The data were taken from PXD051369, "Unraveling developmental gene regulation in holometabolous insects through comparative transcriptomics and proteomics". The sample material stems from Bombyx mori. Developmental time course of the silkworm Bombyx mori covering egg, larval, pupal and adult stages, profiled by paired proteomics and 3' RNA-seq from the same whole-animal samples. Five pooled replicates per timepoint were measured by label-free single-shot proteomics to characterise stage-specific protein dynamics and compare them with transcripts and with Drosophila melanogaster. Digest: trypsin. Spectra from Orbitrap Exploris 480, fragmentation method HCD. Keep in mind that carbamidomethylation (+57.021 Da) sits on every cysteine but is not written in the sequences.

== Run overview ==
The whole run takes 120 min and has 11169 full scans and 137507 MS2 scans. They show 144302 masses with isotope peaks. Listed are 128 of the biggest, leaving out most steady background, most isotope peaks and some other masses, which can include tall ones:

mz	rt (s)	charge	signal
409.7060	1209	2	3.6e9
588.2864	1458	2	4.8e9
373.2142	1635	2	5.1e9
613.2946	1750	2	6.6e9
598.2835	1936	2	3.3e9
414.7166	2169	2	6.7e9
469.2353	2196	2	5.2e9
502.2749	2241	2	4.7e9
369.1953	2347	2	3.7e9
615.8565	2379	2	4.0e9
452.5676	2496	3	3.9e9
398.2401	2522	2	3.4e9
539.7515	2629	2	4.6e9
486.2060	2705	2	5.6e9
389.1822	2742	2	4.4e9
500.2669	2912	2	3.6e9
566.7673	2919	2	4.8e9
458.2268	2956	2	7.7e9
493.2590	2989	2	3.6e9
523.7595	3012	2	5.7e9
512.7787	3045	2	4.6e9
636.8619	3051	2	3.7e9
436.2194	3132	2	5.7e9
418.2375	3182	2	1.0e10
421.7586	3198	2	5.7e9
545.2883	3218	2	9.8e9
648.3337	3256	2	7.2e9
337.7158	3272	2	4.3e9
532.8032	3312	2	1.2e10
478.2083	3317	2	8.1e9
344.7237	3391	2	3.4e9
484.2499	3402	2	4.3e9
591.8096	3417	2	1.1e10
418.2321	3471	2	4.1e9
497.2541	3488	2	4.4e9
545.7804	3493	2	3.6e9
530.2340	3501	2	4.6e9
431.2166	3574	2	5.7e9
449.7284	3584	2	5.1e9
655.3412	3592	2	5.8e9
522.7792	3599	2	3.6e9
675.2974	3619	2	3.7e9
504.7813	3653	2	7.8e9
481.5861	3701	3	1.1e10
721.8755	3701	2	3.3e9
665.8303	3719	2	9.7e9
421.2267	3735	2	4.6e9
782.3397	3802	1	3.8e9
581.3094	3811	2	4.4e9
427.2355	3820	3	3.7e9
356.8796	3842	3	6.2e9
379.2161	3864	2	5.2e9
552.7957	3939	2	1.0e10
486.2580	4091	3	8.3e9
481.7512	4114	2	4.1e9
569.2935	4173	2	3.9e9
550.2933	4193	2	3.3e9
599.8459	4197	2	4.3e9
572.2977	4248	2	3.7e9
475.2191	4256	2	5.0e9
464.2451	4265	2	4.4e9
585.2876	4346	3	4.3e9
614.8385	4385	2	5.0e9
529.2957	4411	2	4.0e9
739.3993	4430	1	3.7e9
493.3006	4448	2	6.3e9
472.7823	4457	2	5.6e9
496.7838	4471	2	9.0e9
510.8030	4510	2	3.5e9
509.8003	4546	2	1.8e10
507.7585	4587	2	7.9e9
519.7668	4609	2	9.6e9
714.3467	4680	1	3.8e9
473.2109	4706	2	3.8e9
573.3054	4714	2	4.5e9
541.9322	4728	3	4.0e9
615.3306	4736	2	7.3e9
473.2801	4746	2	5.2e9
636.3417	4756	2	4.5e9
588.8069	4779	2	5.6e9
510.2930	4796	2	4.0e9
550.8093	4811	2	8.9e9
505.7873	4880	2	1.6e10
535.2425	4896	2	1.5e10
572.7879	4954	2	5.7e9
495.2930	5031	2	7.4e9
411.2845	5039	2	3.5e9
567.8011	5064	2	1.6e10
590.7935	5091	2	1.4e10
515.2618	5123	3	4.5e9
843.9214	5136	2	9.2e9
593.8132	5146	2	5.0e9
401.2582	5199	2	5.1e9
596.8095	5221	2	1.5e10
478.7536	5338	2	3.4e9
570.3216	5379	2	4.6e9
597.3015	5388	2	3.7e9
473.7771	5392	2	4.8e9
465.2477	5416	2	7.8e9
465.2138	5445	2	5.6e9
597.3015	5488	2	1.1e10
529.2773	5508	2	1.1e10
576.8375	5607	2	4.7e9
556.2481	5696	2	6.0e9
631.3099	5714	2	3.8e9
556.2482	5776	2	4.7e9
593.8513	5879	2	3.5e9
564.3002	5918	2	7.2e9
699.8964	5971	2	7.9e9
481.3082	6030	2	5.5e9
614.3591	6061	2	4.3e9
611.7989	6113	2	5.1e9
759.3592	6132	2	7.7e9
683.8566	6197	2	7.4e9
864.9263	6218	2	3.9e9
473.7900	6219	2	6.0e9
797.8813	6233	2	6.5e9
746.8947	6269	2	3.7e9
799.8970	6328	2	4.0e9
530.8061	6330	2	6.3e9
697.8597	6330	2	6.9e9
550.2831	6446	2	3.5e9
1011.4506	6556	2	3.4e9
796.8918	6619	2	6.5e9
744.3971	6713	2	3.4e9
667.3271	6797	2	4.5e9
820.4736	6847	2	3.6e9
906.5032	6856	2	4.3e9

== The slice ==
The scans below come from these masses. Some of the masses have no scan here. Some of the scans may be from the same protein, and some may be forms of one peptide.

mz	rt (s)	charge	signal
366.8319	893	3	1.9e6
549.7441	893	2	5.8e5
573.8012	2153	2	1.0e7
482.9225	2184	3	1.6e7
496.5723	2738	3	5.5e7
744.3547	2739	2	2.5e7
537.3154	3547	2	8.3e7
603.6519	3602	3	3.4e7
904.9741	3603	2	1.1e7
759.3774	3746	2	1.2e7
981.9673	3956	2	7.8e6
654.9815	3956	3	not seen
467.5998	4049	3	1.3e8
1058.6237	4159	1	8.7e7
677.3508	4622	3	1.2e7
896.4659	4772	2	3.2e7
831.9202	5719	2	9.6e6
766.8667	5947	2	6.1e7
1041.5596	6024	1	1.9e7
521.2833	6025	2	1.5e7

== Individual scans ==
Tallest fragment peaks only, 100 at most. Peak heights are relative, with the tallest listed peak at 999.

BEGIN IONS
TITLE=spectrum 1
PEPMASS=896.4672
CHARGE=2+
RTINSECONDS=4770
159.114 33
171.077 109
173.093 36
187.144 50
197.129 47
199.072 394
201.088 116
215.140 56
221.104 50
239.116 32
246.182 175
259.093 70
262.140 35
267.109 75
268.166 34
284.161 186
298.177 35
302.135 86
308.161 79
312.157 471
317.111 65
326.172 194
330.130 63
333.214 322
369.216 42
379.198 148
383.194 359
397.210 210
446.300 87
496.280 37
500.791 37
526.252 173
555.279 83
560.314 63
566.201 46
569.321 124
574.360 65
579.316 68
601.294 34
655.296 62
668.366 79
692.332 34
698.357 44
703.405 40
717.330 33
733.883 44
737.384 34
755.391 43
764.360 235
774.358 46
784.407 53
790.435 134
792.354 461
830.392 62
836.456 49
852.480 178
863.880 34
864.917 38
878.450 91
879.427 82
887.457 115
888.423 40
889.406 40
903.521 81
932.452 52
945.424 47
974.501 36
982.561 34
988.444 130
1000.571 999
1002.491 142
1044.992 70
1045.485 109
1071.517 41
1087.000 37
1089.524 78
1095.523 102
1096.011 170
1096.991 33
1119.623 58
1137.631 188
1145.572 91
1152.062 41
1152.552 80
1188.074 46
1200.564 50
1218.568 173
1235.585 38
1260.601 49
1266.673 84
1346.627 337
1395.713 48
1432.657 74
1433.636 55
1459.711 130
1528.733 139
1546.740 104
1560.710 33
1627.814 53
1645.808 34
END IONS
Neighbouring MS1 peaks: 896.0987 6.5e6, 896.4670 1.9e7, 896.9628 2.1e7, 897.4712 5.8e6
Matched peaks:
- y(2) +VK, 246.182
- y(3) +S, 333.214
- y(4) +I, 446.300
- y(5) +Q, 574.360
- y(6) +E, 703.405
- y(7) +S, 790.435
- y(8) +L, 903.521
- y(9) +P, 1000.571
- y(9)++, 500.791
- y(10) +H, 1137.631
- y(10)++, 569.321
- y(11) +E, 1266.673
- y(12) +E, 1395.713
- y(12)++, 698.357
- y(13)++ +A, 733.883
- y(14)++ +T, 784.407
- b(3) +(-17.03)-QLT, 326.172
- b(4) +A, 397.210
- b(5) +E, 526.252
- b(6) +E, 655.296
- b(7) +H, 792.354
- b(8) +P, 889.406
- b(9) +L, 1002.491
- b(10) +S, 1089.524
- b(11) +E, 1218.568
- b(12) +Q, 1346.627
- b(13) +I, 1459.711
- b(14) +S, 1546.740
- b(15) +V, 1645.808
- y(9)-H2O, 982.561
- y(10)-H2O, 1119.623
- y(10)-H2O++, 560.314
- b(3)-H2O, 308.161
- b(4)-H2O, 379.198
- b(10)-H2O, 1071.517
- b(11)-H2O, 1200.564
- b(14)-H2O, 1528.733
- b(15)-H2O, 1627.814
- a(2), 197.129
- a(3), 298.177
- a(4), 369.216
- a(7), 764.360
- a(9), 974.501
- p-H2O++, 887.457
- int. TA, 173.093
- int. LT-CO, 187.144
- int. AE, 201.088
- int. LT, 215.140
- int. EH-CO, 239.116
- int. EE, 259.093
- int. EH, 267.109
- int. TAE, 302.135
- int. AEE, 330.130
- int. PLSEQ, 555.279
- int. PLSEQI, 668.366
Candidates, best first:
- (-17.03)-QLTAEEHPLSEQISVK - 0.90

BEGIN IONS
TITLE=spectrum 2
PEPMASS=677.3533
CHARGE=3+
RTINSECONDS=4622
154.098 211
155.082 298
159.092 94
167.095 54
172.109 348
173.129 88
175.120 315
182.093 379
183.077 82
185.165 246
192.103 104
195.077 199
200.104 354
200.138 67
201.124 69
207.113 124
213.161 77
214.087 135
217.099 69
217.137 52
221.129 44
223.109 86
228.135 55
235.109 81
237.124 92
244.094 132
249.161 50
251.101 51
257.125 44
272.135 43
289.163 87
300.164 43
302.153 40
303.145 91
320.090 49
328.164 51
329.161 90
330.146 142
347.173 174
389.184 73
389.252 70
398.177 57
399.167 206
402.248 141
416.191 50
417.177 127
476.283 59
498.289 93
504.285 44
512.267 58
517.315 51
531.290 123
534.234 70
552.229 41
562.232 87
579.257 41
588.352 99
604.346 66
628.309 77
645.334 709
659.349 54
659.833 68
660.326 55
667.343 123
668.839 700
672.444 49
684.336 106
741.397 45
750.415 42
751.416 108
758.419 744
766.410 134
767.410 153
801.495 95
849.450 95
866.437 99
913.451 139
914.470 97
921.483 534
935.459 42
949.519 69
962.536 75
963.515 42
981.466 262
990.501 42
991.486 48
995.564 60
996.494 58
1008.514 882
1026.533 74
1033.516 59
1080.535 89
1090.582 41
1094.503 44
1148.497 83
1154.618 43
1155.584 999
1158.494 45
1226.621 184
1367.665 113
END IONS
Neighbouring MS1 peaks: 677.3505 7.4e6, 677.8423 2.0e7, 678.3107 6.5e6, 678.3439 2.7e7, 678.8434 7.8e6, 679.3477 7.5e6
Matched peaks:
- y(1) +R, 175.120
- y(3) +TI, 389.252
- y(4) +Q, 517.315
- y(5) +A, 588.352
- y(6) +Y, 751.416
- y(7) +D, 866.437
- y(8) +D, 981.466
- y(9) +V, 1080.535
- b(6), 750.415
- b(8) +QA, 949.519
- b(5)-NH3, 604.346
Candidates, best first:
- KHEILEQAVDDYAQTIR selected as M+1 - 0.90

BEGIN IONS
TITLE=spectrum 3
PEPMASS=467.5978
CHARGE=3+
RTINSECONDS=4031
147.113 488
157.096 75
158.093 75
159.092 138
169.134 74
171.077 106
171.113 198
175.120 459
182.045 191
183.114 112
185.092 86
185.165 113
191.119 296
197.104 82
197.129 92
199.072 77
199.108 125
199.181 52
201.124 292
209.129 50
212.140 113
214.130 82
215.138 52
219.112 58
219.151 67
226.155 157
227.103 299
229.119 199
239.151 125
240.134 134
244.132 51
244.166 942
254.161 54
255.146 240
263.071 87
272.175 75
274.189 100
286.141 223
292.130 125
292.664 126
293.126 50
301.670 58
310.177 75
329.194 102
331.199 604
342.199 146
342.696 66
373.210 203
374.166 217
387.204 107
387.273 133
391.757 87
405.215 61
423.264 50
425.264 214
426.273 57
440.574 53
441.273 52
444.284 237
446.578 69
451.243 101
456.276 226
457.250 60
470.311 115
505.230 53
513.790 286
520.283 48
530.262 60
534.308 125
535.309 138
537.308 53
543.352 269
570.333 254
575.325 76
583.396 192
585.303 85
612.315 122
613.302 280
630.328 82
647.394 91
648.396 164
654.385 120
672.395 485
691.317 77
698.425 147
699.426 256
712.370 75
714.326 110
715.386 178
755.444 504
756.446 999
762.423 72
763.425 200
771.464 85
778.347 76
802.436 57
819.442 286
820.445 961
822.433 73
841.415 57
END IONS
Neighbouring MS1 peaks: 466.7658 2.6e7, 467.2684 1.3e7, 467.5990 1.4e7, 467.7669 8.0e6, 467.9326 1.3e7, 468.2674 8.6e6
Matched peaks:
- y(1) +K, 147.113
- y(2) +P, 244.166
- y(3) +S, 331.199
- y(4) +I, 444.284
- y(5) +V, 543.352
- y(6) +E, 672.395
- y(7) +V, 771.464
- b(5), 630.328
- y(2)-H2O, 226.155
- y(3)-H2O++, 157.096
- y(4)-H2O, 426.273
- y(4)-NH3++, 214.130
- y(6)-H2O, 654.385
- b(2)-H2O, 239.151
- b(2)-NH3, 240.134
- b(5)-H2O, 612.315
- b(5)-NH3, 613.302
- b(6)-NH3, 712.370
- b(7)-NH3, 841.415
- int. VEVI, 441.273
- int. EFVE, 505.230
Candidates, best first:
- QKPEFVEVISPK - 0.99
Probable second peptide in the scan: IGDLM(+15.99)IVR (2+), giving b(2) 171.113, y(1) 175.120, y(2) 274.189, b(3) 286.141, y(3) 387.273, y(4) 534.308, y(5) 647.394, y(6) 762.423, y(7) 819.442

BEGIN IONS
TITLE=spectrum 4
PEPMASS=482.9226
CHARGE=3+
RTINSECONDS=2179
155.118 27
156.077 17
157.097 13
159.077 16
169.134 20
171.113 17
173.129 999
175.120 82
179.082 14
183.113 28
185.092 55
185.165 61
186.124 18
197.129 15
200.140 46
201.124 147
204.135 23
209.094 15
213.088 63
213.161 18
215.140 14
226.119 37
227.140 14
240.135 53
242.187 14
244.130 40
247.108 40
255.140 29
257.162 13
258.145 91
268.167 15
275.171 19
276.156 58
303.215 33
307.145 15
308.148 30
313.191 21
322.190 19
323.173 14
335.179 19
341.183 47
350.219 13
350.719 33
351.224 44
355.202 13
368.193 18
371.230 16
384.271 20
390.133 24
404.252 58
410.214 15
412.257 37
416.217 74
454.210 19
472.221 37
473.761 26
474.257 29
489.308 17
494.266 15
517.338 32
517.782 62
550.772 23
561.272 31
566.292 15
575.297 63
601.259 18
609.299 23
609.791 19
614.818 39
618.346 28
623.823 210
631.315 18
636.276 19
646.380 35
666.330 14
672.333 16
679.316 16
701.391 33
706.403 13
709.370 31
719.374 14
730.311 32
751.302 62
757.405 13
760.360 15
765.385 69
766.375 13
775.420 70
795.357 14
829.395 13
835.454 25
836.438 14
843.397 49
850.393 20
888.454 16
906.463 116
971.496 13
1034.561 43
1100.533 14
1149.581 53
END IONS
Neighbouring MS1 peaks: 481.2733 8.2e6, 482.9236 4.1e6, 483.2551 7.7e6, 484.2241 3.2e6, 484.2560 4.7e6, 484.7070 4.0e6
Matched peaks:
- y(2) +EK, 276.156
- y(3) +K, 404.252
- y(4) +I, 517.338
- y(5) +E, 646.380
- y(6) +E, 775.420
- y(7) +M, 906.463
- y(8) +K, 1034.561
- y(8)++, 517.782
- y(9) +D, 1149.581
- y(9)++, 575.297
- y(10)++ +P, 623.823
- y(10)+++, 416.217
- b(2) +TV, 201.124
- y(2)-H2O, 258.145
- y(6)-H2O, 757.405
- y(7)-H2O, 888.454
- y(9)-H2O++, 566.292
- y(10)-H2O++, 614.818
- b(2)-H2O, 183.113
- a(2), 173.129
- int. VP-CO, 169.134
- int. PD-CO, 185.092
- int. VP, 197.129
- int. PD, 213.088
- int. IK, 242.187
- int. DK, 244.130
- int. PDK, 341.183
- int. EIK, 371.230
- int. MEE, 390.133
- int. PDKM, 472.221
- int. PDKMEE, 730.311
Candidates, best first:
- TVPDKMEEIKEK - 0.99

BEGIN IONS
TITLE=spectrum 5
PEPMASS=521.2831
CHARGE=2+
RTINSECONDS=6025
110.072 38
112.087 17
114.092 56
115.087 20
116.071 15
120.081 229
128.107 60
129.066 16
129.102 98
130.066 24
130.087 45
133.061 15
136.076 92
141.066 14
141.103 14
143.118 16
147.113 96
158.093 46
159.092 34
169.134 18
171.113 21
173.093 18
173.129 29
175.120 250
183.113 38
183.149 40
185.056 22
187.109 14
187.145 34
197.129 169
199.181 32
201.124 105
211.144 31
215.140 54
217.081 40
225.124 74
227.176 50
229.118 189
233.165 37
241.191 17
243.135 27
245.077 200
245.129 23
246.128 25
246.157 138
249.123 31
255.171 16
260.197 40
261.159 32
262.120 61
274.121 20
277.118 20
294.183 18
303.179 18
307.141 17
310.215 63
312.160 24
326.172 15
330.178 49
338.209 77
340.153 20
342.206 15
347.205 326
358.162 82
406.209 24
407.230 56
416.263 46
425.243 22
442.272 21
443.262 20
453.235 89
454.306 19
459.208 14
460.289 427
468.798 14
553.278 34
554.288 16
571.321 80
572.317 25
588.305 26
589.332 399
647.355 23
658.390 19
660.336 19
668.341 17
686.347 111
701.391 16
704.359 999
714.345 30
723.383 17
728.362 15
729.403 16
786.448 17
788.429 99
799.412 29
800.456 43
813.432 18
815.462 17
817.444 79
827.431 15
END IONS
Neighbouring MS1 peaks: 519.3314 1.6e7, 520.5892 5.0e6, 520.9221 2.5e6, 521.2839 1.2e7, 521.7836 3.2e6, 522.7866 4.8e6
Matched peaks:
- y(1) +R, 175.120
- y(2) +A, 246.157
- y(3) +T, 347.205
- y(4) +L, 460.289
- y(5) +E, 589.332
- y(6) +D, 704.359
- y(7) +I, 817.444
- b(2) +(-17.03)-QL, 225.124
- b(3) +I, 338.209
- b(4) +D, 453.235
- y(1)-NH3, 158.093
- y(3)-NH3, 330.178
- y(4)-NH3, 443.262
- y(5)-H2O, 571.321
- y(6)-H2O, 686.347
- a(2), 197.129
- a(3), 310.215
- a(4), 425.243
- int. TA, 173.093
- int. LT-CO, 187.145
- int. LI-CO, 199.181
- int. ID-CO, 201.124
- int. LT, 215.140
- int. DE-CO, 217.081
- int. LI, 227.176
- int. ID, 229.118
- int. EL, 243.135
- int. DE, 245.077
- int. IDE-H2O, 340.153
- int. LID, 342.206
- int. IDE, 358.162
- int. DELT, 459.208
- imm. R-NH3, 112.087
Candidates, best first:
- (-17.03)-QLIDELTAR - 0.99

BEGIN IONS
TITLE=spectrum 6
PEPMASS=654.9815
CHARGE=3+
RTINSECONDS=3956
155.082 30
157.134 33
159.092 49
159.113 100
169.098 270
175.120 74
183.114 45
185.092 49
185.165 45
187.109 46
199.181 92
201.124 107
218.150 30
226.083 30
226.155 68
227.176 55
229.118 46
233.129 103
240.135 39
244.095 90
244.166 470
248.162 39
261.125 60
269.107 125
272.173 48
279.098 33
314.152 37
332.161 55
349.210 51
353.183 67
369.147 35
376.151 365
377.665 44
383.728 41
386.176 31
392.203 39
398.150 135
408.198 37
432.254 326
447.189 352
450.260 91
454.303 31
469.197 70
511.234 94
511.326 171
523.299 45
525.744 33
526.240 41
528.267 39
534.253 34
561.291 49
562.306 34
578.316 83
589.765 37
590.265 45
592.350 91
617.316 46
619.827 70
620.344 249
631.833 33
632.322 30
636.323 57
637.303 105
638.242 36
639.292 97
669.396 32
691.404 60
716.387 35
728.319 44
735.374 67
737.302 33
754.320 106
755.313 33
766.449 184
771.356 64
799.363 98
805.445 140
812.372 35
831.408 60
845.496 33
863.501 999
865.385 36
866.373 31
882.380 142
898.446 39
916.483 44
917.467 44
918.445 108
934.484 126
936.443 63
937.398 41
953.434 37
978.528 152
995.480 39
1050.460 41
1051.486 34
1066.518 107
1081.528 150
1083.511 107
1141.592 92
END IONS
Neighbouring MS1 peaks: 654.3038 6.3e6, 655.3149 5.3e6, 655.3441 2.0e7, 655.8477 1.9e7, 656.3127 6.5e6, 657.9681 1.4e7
Matched peaks:
- y(2) +TK, 248.162
- y(3) +T, 349.210
- y(4) +T, 450.260
- y(5) +Q, 578.316
- y(6) +L, 691.404
- y(7) +N, 805.445
- y(8) +E, 934.484
- b(2) +MH, 269.107
- b(3) +E, 398.150
- b(4) +L, 511.234
- b(5) +Q, 639.292
- b(6) +D, 754.320
- b(6)++, 377.665
- b(7) +Q, 882.380
- y(4)-H2O, 432.254
- y(5)-NH3, 561.291
- y(8)-H2O, 916.483
- y(8)-NH3, 917.467
- b(6)-NH3, 737.302
- b(6)-NH3++, 369.147
- b(13)-NH3++, 799.363
Candidates, best first:
- MHELQDQFENLQTTTK - 0.99
Probable second peptide in the scan: APYDPPSAPGIPK (2+), giving b(2) 169.098, y(2) 244.166, b(3) 332.161, b(4) 447.189, y(5) 511.326, y(7) 669.396, y(8) 766.449, y(9) 863.501, b(10) 953.434, y(10) 978.528, b(11) 1066.518, y(11) 1141.592

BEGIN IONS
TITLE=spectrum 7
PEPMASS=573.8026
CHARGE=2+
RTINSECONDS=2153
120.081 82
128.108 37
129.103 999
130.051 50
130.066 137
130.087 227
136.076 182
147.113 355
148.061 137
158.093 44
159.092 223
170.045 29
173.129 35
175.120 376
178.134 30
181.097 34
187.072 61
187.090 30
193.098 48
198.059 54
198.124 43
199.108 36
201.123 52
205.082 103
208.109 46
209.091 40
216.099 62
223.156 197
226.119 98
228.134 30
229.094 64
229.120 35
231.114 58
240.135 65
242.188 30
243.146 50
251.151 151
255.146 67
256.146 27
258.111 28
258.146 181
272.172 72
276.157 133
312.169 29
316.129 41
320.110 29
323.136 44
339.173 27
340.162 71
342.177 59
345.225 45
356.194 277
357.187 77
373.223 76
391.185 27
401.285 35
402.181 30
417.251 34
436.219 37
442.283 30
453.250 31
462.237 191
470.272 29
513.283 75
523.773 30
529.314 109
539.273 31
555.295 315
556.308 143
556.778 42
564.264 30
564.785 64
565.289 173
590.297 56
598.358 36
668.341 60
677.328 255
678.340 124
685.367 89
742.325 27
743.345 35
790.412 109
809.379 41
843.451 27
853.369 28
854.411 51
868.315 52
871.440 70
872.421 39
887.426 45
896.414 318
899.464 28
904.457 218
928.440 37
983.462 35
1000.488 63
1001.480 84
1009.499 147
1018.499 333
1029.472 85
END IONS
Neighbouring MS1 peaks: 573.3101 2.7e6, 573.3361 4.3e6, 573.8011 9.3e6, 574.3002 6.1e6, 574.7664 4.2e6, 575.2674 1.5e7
Matched peaks:
- y(1) +K, 147.113
- y(2) +E, 276.157
- y(3) +W, 462.237
- y(4) +Q, 590.297
- y(5) +S, 677.328
- y(6) +L, 790.412
- y(7) +N, 904.457
- y(8) +N, 1018.499
- b(2) +KN, 243.146
- b(3) +N, 357.187
- b(4) +L, 470.272
- b(6) +SQ, 685.367
- b(7) +W, 871.440
- b(8) +E, 1000.488
- y(1)-H2O, 129.103
- y(1)-NH3, 130.087
- y(2)-H2O, 258.146
- y(7)-NH3, 887.426
- y(8)-NH3, 1001.480
- b(2)-NH3, 226.119
- b(3)-NH3, 340.162
- b(4)-NH3, 453.250
- b(6)-NH3, 668.341
- b(7)-NH3, 854.411
- b(8)-NH3, 983.462
- a(7), 843.451
- p-NH3++, 565.289
- int. NNL, 342.177
- int. SQW, 402.181
- imm. W, 159.092
Candidates, best first:
- KNNLSQWEK - 0.90

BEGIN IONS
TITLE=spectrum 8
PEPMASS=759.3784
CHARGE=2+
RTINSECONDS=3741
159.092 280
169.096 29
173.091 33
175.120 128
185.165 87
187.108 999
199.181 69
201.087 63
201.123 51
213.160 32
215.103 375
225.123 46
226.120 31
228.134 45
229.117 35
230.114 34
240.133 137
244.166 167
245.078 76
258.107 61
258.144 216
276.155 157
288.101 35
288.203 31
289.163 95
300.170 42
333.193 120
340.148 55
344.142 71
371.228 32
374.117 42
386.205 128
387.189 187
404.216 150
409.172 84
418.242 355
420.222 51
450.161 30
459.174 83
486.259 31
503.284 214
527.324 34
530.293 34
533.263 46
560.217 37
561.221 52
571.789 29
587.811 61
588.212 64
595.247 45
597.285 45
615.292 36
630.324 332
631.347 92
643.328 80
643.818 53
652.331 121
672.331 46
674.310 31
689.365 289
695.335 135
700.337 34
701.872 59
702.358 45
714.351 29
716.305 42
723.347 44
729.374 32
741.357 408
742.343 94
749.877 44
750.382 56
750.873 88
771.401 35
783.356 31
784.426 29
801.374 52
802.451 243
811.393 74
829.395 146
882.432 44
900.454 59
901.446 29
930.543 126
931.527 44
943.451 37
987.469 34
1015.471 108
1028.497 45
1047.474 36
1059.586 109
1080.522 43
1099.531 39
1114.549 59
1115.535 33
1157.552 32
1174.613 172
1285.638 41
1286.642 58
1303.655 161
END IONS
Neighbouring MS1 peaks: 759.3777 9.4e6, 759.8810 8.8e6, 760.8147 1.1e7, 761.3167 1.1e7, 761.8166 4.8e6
Matched peaks:
- y(2) +EK, 276.155
- y(3) +Q, 404.216
- y(4) +V, 503.284
- y(5) +W, 689.365
- y(6) +L, 802.451
- y(7) +K, 930.543
- y(8) +E, 1059.586
- y(8)++, 530.293
- y(9) +D, 1174.613
- y(9)++, 587.811
- y(10) +E, 1303.655
- y(10)++, 652.331
- y(11)++ +V, 701.872
- b(2) +DV, 215.103
- b(3) +E, 344.142
- b(4) +D, 459.174
- b(5) +E, 588.212
- b(6) +K, 716.305
- b(7) +L, 829.395
- b(8) +W, 1015.471
- b(9) +V, 1114.549
- y(2)-H2O, 258.144
- y(3)-H2O, 386.205
- y(3)-NH3, 387.189
- y(4)-NH3, 486.259
- y(5)-NH3, 672.331
- y(6)-H2O, 784.426
- y(10)-H2O, 1285.638
- y(10)-NH3, 1286.642
- y(10)-H2O++, 643.328
- y(10)-NH3++, 643.818
- b(7)-H2O, 811.393
- a(2), 187.108
- a(5), 560.217
- p-H2O++, 750.382
- p-NH3++, 750.873
- int. VE-CO, 201.123
- int. VQ, 228.134
- int. VE, 229.117
- int. QE-CO, 230.114
- int. ED, 245.078
- int. QE, 258.107
- int. LW, 300.170
- int. EKL, 371.228
- imm. W, 159.092
Candidates, best first:
- DVEDEKLWVQEK - 0.99

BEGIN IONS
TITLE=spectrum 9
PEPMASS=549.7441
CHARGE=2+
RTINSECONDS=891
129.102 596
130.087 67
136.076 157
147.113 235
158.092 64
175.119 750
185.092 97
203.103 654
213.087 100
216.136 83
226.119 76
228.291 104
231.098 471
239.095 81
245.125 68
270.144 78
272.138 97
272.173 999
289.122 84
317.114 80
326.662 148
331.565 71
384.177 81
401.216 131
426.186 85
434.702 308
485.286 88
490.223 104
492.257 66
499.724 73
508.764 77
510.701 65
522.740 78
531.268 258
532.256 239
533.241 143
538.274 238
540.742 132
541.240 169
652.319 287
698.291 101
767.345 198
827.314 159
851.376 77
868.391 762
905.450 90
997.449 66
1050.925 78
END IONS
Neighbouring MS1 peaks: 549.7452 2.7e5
Matched peaks:
- y(1) +R, 175.119
- y(2) +P, 272.173
- y(3) +E, 401.216
- y(4) +H, 538.274
- y(5) +N, 652.319
- y(5)++, 326.662
- y(6) +D, 767.345
- y(6)++, 384.177
- y(7) +T, 868.391
- y(7)++, 434.702
- b(2) +TE, 231.098
- b(7), 827.314
- y(1)-NH3, 158.092
- y(7)-NH3++, 426.186
- b(2)-H2O, 213.087
- a(2), 203.103
- p-H2O++, 540.742
- p-H2O++ iso1, 541.240
Candidates, best first:
- TETDNHEPR - 0.99

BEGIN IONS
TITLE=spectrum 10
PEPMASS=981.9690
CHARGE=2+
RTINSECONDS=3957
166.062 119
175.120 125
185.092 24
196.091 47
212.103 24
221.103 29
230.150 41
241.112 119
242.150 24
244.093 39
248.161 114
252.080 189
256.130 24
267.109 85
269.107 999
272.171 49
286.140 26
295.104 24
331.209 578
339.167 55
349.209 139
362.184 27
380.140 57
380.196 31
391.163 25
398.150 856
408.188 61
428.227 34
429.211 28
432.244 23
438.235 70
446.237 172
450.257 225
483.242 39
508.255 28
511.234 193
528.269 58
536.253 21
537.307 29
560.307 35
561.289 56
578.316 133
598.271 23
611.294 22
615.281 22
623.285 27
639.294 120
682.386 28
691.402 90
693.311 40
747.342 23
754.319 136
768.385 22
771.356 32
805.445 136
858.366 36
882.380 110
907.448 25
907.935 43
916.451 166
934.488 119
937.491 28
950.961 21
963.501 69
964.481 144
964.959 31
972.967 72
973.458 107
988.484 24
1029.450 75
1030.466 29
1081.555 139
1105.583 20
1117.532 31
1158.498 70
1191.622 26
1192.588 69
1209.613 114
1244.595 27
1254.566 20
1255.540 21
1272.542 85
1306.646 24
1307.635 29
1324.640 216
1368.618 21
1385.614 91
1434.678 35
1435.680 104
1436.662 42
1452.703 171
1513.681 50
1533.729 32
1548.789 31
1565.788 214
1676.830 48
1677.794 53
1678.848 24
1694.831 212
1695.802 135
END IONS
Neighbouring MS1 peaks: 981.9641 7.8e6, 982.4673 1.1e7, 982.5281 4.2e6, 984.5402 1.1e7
The same neutral mass as scan 6, at another charge and at about the same time. Recurring here: that scan's b(7), y(2), y(3), y(4), y(5), y(6), y(7) and y(8).
Matched peaks:
- y(2) +TK, 248.161
- y(3) +T, 349.209
- y(4) +T, 450.257
- y(5) +Q, 578.316
- y(6) +L, 691.402
- y(7) +N, 805.445
- y(8) +E, 934.488
- y(9) +F, 1081.555
- y(10) +Q, 1209.613
- y(11) +D, 1324.640
- y(12) +Q, 1452.703
- y(13) +L, 1565.788
- y(14) +E, 1694.831
- y(15)++ +H, 916.451
- b(2) +MH, 269.107
- b(3) +E, 398.150
- b(4) +L, 511.234
- b(5) +Q, 639.294
- b(6) +D, 754.319
- b(7) +Q, 882.380
- b(8) +F, 1029.450
- b(9) +E, 1158.498
- b(10) +N, 1272.542
- b(11) +L, 1385.614
- b(11)++, 693.311
- b(12) +Q, 1513.681
- y(2)-H2O, 230.150
- y(4)-H2O, 432.244
- y(5)-H2O, 560.307
- y(5)-NH3, 561.289
- y(10)-NH3, 1192.588
- y(12)-H2O, 1434.678
- y(12)-NH3, 1435.680
- y(14)-H2O, 1676.830
- y(14)-NH3, 1677.794
- y(15)-H2O++, 907.448
- y(15)-NH3++, 907.935
- b(3)-H2O, 380.140
- a(2), 241.112
- a(4), 483.242
- p-H2O++, 972.967
- p-NH3++, 973.458
- int. LQ, 242.150
- int. QD, 244.093
- int. HE, 267.109
- int. HEL-H2O, 362.184
- int. HEL, 380.196
- int. DQF, 391.163
- int. HELQ, 508.255
Candidates, best first:
- MHELQDQFENLQTTTK - 0.99

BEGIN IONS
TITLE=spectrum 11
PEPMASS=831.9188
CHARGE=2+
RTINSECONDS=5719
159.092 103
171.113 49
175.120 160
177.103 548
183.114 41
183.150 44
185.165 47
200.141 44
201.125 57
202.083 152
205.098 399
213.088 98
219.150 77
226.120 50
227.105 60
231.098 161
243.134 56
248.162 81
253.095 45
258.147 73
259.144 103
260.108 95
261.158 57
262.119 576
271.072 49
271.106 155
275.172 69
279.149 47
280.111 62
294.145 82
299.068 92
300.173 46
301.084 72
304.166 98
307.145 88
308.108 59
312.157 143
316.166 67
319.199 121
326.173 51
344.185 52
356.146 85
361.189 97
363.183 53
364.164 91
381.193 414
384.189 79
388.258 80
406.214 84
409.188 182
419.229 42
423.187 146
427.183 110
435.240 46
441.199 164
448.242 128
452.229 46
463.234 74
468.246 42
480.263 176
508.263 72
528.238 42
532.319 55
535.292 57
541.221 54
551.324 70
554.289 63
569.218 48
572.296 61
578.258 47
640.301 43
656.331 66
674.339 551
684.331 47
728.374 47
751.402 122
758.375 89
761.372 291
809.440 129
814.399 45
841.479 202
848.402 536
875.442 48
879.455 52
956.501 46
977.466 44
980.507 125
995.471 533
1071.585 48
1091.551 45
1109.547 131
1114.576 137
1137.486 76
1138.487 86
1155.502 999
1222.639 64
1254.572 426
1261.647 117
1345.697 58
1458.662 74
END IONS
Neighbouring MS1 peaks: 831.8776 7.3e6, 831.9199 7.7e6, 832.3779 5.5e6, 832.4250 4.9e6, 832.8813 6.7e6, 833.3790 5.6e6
Matched peaks:
- y(2) +QK, 275.172
- y(3) +L, 388.258
- y(4) +Y, 551.324
- y(6) +AE, 751.402
- y(7) +Q, 879.455
- y(8) +T, 980.507
- y(9) +E, 1109.547
- y(10) +L, 1222.639
- b(3) +(-17.03)-QVT, 312.157
- b(4) +E, 441.199
- b(5) +L, 554.289
- y(2)-NH3, 258.147
- y(9)-H2O, 1091.551
- b(3)-H2O, 294.145
- b(4)-H2O, 423.187
- a(2), 183.114
Candidates, best first:
- (-17.03)-QVTELETQAEYLQK - 0.90
Probable second peptide in the scan: GFGFVCFSSPEEATK (2+), giving b(2) 205.098, y(2) 248.162, b(3) 262.119, y(3) 319.199, b(4) 409.188, y(4) 448.242, y(6) 674.339, y(7) 761.372, y(8) 848.402, y(9) 995.471, y(10) 1155.502, y(11) 1254.572, y(13) 1458.662

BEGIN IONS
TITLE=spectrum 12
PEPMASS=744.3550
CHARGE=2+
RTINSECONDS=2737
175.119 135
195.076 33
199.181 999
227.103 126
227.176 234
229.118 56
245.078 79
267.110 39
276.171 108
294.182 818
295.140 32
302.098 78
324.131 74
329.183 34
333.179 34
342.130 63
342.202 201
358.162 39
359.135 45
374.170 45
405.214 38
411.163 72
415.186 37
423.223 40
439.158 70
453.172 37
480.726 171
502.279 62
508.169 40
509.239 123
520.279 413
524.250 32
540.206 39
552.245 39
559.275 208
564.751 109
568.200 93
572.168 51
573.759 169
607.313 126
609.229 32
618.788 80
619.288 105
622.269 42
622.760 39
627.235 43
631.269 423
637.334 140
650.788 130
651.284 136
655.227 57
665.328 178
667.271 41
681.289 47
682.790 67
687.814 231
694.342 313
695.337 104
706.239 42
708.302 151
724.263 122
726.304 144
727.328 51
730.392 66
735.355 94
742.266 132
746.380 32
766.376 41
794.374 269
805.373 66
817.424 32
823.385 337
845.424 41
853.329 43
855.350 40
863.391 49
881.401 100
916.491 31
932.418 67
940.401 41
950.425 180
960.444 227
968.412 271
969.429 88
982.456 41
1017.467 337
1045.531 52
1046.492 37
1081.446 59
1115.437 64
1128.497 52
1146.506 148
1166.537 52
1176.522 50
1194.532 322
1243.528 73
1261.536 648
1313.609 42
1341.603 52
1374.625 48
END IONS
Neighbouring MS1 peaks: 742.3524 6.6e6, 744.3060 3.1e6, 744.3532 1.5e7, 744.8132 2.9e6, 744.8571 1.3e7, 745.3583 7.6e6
Matched peaks:
- y(2) +FK, 294.182
- y(3) +E, 423.223
- y(4) +P, 520.279
- y(5) +S, 607.313
- y(6) +S, 694.342
- y(7) +E, 823.385
- y(8) +H, 960.444
- y(8)++, 480.726
- y(9) +G, 1017.467
- y(9)++, 509.239
- y(10) +E, 1146.506
- y(10)++, 573.759
- y(11) +D, 1261.536
- y(11)++, 631.269
- y(12) +I, 1374.625
- y(12)++, 687.814
- b(2) +LI, 227.176
- b(3) +D, 342.202
- b(6) +EGH, 665.328
- b(7) +E, 794.374
- b(8) +S, 881.401
- b(11) +SPE, 1194.532
- b(12) +F, 1341.603
- y(2)-H2O, 276.171
- y(3)-H2O, 405.214
- y(7)-H2O, 805.373
- y(10)-H2O, 1128.497
- y(10)-H2O++, 564.751
- y(11)-H2O, 1243.528
- y(11)-H2O++, 622.269
- y(11)-NH3++, 622.760
- b(8)-H2O, 863.391
- b(9)-H2O, 950.425
- b(11)-H2O, 1176.522
- a(2), 199.181
- a(6), 637.334
- a(7), 766.376
- a(11), 1166.537
- a(12), 1313.609
- p-H2O++, 735.355
- int. PE, 227.103
- int. ID, 229.118
- int. DE, 245.078
- int. HE, 267.110
- int. DEG, 302.098
- int. EGH, 324.131
- int. IDE, 358.162
- int. PEF, 374.170
- int. GHES, 411.163
- int. IDEG, 415.186
- int. DEGH, 439.158
- int. EGHE, 453.172
Candidates, best first:
- LIDEGHESSPEFK - 0.99

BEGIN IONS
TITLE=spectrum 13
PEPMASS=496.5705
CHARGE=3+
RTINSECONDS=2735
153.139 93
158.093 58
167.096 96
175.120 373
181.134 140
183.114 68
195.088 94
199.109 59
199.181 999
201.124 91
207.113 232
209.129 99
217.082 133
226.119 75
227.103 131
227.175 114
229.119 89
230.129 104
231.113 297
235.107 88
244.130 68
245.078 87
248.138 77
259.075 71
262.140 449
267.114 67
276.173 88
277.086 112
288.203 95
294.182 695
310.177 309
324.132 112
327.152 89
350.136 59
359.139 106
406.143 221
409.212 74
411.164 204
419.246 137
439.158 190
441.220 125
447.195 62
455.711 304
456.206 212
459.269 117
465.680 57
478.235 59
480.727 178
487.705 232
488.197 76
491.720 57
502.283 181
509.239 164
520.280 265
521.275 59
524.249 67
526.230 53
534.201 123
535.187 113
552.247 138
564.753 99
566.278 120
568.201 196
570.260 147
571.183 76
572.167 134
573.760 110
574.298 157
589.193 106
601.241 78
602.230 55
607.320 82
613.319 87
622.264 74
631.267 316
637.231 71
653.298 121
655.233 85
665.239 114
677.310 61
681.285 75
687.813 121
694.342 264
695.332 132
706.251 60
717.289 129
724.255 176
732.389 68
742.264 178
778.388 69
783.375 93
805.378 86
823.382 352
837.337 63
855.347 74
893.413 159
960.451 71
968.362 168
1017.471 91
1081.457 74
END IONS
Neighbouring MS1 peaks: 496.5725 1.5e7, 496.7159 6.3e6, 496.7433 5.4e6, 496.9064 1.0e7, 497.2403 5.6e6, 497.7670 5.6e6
Same neutral mass as scan 12, at another charge and at about the same time. Shared peaks include that scan's y(7), y(8), y(8)++, y(9), y(9)++, y(10)++, y(11)++ and y(12)++.
Matched peaks:
- y(2) +FK, 294.182
- y(4) +PE, 520.280
- y(5) +S, 607.320
- y(6) +S, 694.342
- y(7) +E, 823.382
- y(8) +H, 960.451
- y(8)++, 480.727
- y(9) +G, 1017.471
- y(9)++, 509.239
- y(10)++ +E, 573.760
- y(11)++ +D, 631.267
- y(12)++ +I, 687.813
- b(2) +LI, 227.175
- y(2)-H2O, 276.173
- y(6)-NH3, 677.310
- y(7)-H2O, 805.378
- y(10)-H2O++, 564.753
- y(11)-H2O++, 622.264
- b(10)-H2O++, 524.249
- a(2), 199.181
- int. EGH, 324.132
- int. GHES, 411.164
- int. DEGH, 439.158
Candidates, best first:
- LIDEGHESSPEFK - 0.99

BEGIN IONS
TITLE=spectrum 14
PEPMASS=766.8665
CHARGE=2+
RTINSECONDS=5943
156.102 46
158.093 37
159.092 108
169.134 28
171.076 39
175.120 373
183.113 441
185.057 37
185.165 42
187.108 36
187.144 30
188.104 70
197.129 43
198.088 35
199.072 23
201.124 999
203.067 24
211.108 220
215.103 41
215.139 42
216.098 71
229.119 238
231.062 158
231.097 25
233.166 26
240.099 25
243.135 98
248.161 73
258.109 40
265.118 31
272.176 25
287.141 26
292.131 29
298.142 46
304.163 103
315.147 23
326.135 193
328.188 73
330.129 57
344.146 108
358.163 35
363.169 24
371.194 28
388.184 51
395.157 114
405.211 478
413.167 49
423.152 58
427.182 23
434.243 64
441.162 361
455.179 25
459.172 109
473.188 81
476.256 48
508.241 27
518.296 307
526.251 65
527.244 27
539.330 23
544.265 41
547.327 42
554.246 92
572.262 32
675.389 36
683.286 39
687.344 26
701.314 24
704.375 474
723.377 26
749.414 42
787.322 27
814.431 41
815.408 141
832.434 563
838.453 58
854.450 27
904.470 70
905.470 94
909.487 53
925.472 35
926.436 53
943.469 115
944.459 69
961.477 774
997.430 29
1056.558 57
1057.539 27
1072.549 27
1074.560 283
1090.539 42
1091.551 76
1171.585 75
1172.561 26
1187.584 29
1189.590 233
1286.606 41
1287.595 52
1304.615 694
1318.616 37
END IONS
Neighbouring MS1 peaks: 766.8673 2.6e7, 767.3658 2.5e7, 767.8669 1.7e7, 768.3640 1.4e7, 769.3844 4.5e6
Matched peaks:
- y(1) +R, 175.120
- y(2) +E, 304.163
- y(3) +T, 405.211
- y(4) +I, 518.296
- y(5) +W, 704.375
- y(6) +Q, 832.434
- y(7) +E, 961.477
- y(8) +L, 1074.560
- y(9) +D, 1189.590
- y(10) +D, 1304.615
- b(2) +EV, 229.119
- b(3) +D, 344.146
- b(4) +D, 459.172
- b(5) +L, 572.262
- y(1)-NH3, 158.093
- y(3)-NH3, 388.184
- y(5)-NH3, 687.344
- y(6)-H2O, 814.431
- y(6)-NH3, 815.408
- y(7)-H2O, 943.469
- y(7)-NH3, 944.459
- y(8)-H2O, 1056.558
- y(8)-NH3, 1057.539
- y(9)-H2O, 1171.585
- y(9)-NH3, 1172.561
- y(10)-H2O, 1286.606
- y(10)-NH3, 1287.595
- b(2)-H2O, 211.108
- b(3)-H2O, 326.135
- b(4)-H2O, 441.162
- b(5)-H2O, 554.246
- b(6)-H2O, 683.286
- b(8)-H2O, 997.430
- a(2), 201.124
- a(5), 544.265
- int. VD-CO, 187.108
- int. IT-CO, 187.144
- int. IT-H2O, 197.129
- int. DD-CO, 203.067
- int. VD, 215.103
- int. IT, 215.139
- int. DD, 231.062
- int. TE, 231.097
- int. EQ-H2O, 240.099
- int. LE, 243.135
- int. EQ, 258.109
- int. QW, 315.147
- int. VDD, 330.129
- int. DLE, 358.163
- int. LEQ, 371.194
- int. DDLE, 473.188
- imm. W, 159.092
Candidates, best first:
- EVDDLEQWITER - 0.99
Probable second peptide in the scan: NTM(+15.99)DFAYQLWTK (2+), giving b(2) 216.098, y(2) 248.161, y(3) 434.243, y(4) 547.327, y(5) 675.389, y(6) 838.453, y(7) 909.487, y(10) 1318.616

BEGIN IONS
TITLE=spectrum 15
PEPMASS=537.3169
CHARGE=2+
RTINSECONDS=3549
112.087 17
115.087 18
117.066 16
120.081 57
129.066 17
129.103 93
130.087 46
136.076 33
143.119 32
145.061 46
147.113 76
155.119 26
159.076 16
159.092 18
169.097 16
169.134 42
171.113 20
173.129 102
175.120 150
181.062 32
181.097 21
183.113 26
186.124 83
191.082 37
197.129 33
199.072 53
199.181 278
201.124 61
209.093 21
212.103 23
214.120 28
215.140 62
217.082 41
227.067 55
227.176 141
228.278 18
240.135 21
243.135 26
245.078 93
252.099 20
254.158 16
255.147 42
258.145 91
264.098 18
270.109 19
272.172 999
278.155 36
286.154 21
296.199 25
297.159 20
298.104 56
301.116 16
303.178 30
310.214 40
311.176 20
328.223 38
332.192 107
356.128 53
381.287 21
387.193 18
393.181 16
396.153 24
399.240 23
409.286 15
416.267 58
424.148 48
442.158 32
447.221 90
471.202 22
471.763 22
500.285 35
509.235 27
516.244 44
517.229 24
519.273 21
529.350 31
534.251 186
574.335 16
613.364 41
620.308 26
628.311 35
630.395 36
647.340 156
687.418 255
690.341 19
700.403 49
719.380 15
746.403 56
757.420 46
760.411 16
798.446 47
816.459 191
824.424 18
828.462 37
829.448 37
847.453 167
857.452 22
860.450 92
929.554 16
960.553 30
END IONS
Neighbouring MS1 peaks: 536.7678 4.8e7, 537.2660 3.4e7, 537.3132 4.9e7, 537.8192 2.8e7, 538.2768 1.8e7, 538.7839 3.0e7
Matched peaks:
- y(1) +K, 147.113
- y(3) +GQ, 332.192
- y(4) +N(+0.98), 447.221
- y(5) +S, 534.251
- y(6) +I, 647.340
- y(7) +V, 746.403
- y(8) +T, 847.453
- b(2) +IL, 227.176
- b(3) +T, 328.223
- y(1)-H2O, 129.103
- y(1)-NH3, 130.087
- y(2)-NH3, 258.145
- y(5)-H2O, 516.244
- y(5)-NH3, 517.229
- y(8)-H2O, 829.448
- y(9)-H2O++, 471.763
- b(3)-H2O, 310.214
- b(4)-H2O, 409.286
- a(2), 199.181
- int. N(+0.98)GQ, 301.116
Candidates, best first:
- ILTVISN(+0.98)GQK - 0.99

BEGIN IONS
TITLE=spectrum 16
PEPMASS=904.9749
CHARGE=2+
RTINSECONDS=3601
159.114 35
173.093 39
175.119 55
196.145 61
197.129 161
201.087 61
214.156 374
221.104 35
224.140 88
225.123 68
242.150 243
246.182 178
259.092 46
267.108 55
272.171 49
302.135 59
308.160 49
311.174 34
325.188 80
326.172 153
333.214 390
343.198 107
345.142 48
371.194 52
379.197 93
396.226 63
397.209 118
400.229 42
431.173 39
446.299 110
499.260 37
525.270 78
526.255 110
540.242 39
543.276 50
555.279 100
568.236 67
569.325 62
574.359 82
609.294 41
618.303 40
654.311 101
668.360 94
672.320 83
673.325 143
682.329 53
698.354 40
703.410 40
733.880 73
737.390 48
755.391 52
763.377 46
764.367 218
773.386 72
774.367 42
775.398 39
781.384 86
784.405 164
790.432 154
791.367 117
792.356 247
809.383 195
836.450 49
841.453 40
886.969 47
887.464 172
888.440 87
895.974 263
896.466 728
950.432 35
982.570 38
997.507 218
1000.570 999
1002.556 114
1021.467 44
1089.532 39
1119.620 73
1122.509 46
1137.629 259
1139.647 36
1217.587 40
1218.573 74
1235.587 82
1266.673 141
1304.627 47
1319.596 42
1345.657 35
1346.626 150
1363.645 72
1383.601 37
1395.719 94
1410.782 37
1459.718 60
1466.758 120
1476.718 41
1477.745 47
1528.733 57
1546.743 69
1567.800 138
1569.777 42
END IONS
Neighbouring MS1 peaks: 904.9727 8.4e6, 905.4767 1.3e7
Compared with scan 1, this peptide measures about 17.02 Da heavier. Recurring here: scan 1's y(9), y(10), y(10)++, y(11), y(12), y(12)++, y(13)++ and y(14)++. Shifted by that mass: scan 1's b(5) to 543.276, b(6) to 672.320, b(7) to 809.383, b(11) to 1235.587, b(12) to 1363.645.
Matched peaks:
- y(2) +VK, 246.182
- y(3) +S, 333.214
- y(4) +I, 446.299
- y(5) +Q, 574.359
- y(6) +E, 703.410
- y(7) +S, 790.432
- y(9) +PL, 1000.570
- y(10) +H, 1137.629
- y(10)++, 569.325
- y(11) +E, 1266.673
- y(12) +E, 1395.719
- y(12)++, 698.354
- y(13) +A, 1466.758
- y(13)++, 733.880
- y(14) +T, 1567.800
- y(14)++, 784.405
- b(2) +QL, 242.150
- b(3) +T, 343.198
- b(5) +AE, 543.276
- b(6) +E, 672.320
- b(7) +H, 809.383
- b(11), 1235.587
- b(11)++, 618.303
- b(12) +Q, 1363.645
- b(12)++, 682.329
- y(9)-H2O, 982.570
- y(10)-H2O, 1119.620
- y(14)-H2O++, 775.398
- b(2)-H2O, 224.140
- b(2)-NH3, 225.123
- b(3)-H2O, 325.188
- b(3)-NH3, 326.172
- b(4)-H2O, 396.226
- b(4)-NH3, 397.209
- b(5)-H2O, 525.270
- b(5)-NH3, 526.255
- b(6)-H2O, 654.311
- b(7)-H2O, 791.367
- b(7)-NH3, 792.356
- b(10)-NH3, 1089.532
- b(11)-H2O, 1217.587
- b(11)-NH3, 1218.573
- b(11)-H2O++, 609.294
- b(12)-H2O, 1345.657
- b(12)-NH3, 1346.626
- b(12)-H2O++, 673.325
- b(13)-NH3, 1459.718
- b(14)-NH3, 1546.743
- b(14)-H2O++, 773.386
- a(2), 214.156
- a(7), 781.384
- p-H2O++, 895.974
- p-NH3++, 896.466
- int. TA, 173.093
- int. AE, 201.087
- int. EE, 259.092
- int. EH, 267.108
- int. TAE, 302.135
- int. SEQ, 345.142
- int. EQI, 371.194
- int. PLSEQ, 555.279
- int. PLSEQI, 668.360
Candidates, best first:
- QLTAEEHPLSEQISVK - 0.99

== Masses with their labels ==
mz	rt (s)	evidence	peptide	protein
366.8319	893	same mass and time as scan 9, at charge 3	TETDNHEPR	Spectrin beta chain (A0A8R2R021)
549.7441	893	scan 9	TETDNHEPR	Spectrin beta chain (A0A8R2R021)
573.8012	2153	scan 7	KNNLSQWEK	Spectrin beta chain (A0A8R2R021)
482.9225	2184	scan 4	TVPDKMEEIKEK	Spectrin beta chain (A0A8R2R021)
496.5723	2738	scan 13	LIDEGHESSPEFK	Spectrin beta chain (A0A8R2R021)
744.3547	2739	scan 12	LIDEGHESSPEFK	Spectrin beta chain (A0A8R2R021)
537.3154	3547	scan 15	ILTVISN(+0.98)GQK	Spectrin beta chain (A0A8R2R021)
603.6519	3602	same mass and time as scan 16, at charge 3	QLTAEEHPLSEQISVK	Spectrin beta chain (A0A8R2R021)
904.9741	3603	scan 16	QLTAEEHPLSEQISVK	Spectrin beta chain (A0A8R2R021)
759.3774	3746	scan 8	DVEDEKLWVQEK	Spectrin beta chain (A0A8R2R021)
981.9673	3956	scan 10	MHELQDQFENLQTTTK	Spectrin beta chain (A0A8R2R021)
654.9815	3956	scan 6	MHELQDQFENLQTTTK	Spectrin beta chain (A0A8R2R021)
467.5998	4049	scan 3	QKPEFVEVISPK	Spectrin beta chain (A0A8R2R021)
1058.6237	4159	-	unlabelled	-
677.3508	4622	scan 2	KHEILEQAVDDYAQTIR selected as M+1	Spectrin beta chain (A0A8R2R021)
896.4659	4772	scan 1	(-17.03)-QLTAEEHPLSEQISVK	Spectrin beta chain (A0A8R2R021)
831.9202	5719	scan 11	(-17.03)-QVTELETQAEYLQK	Spectrin beta chain (A0A8R2R021)
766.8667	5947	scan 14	EVDDLEQWITER	Spectrin beta chain (A0A8R2R021)
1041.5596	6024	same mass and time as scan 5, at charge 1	(-17.03)-QLIDELTAR	Spectrin beta chain (A0A8R2R021)
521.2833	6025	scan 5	(-17.03)-QLIDELTAR	Spectrin beta chain (A0A8R2R021)

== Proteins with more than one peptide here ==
- Scans 1, 2, 3, 4, 5, 6, 7, 8, 9, 10, 11, 12, 13, 14, 15 and 16: 13 peptides of Spectrin beta chain (A0A8R2R021). These scans cover residues 1343-1370, 1435-1460, 1494-1505, 1533-1573, 1585-1593, 1633-1649, 1657-1672 and 1706-1717 of its 2403 residues.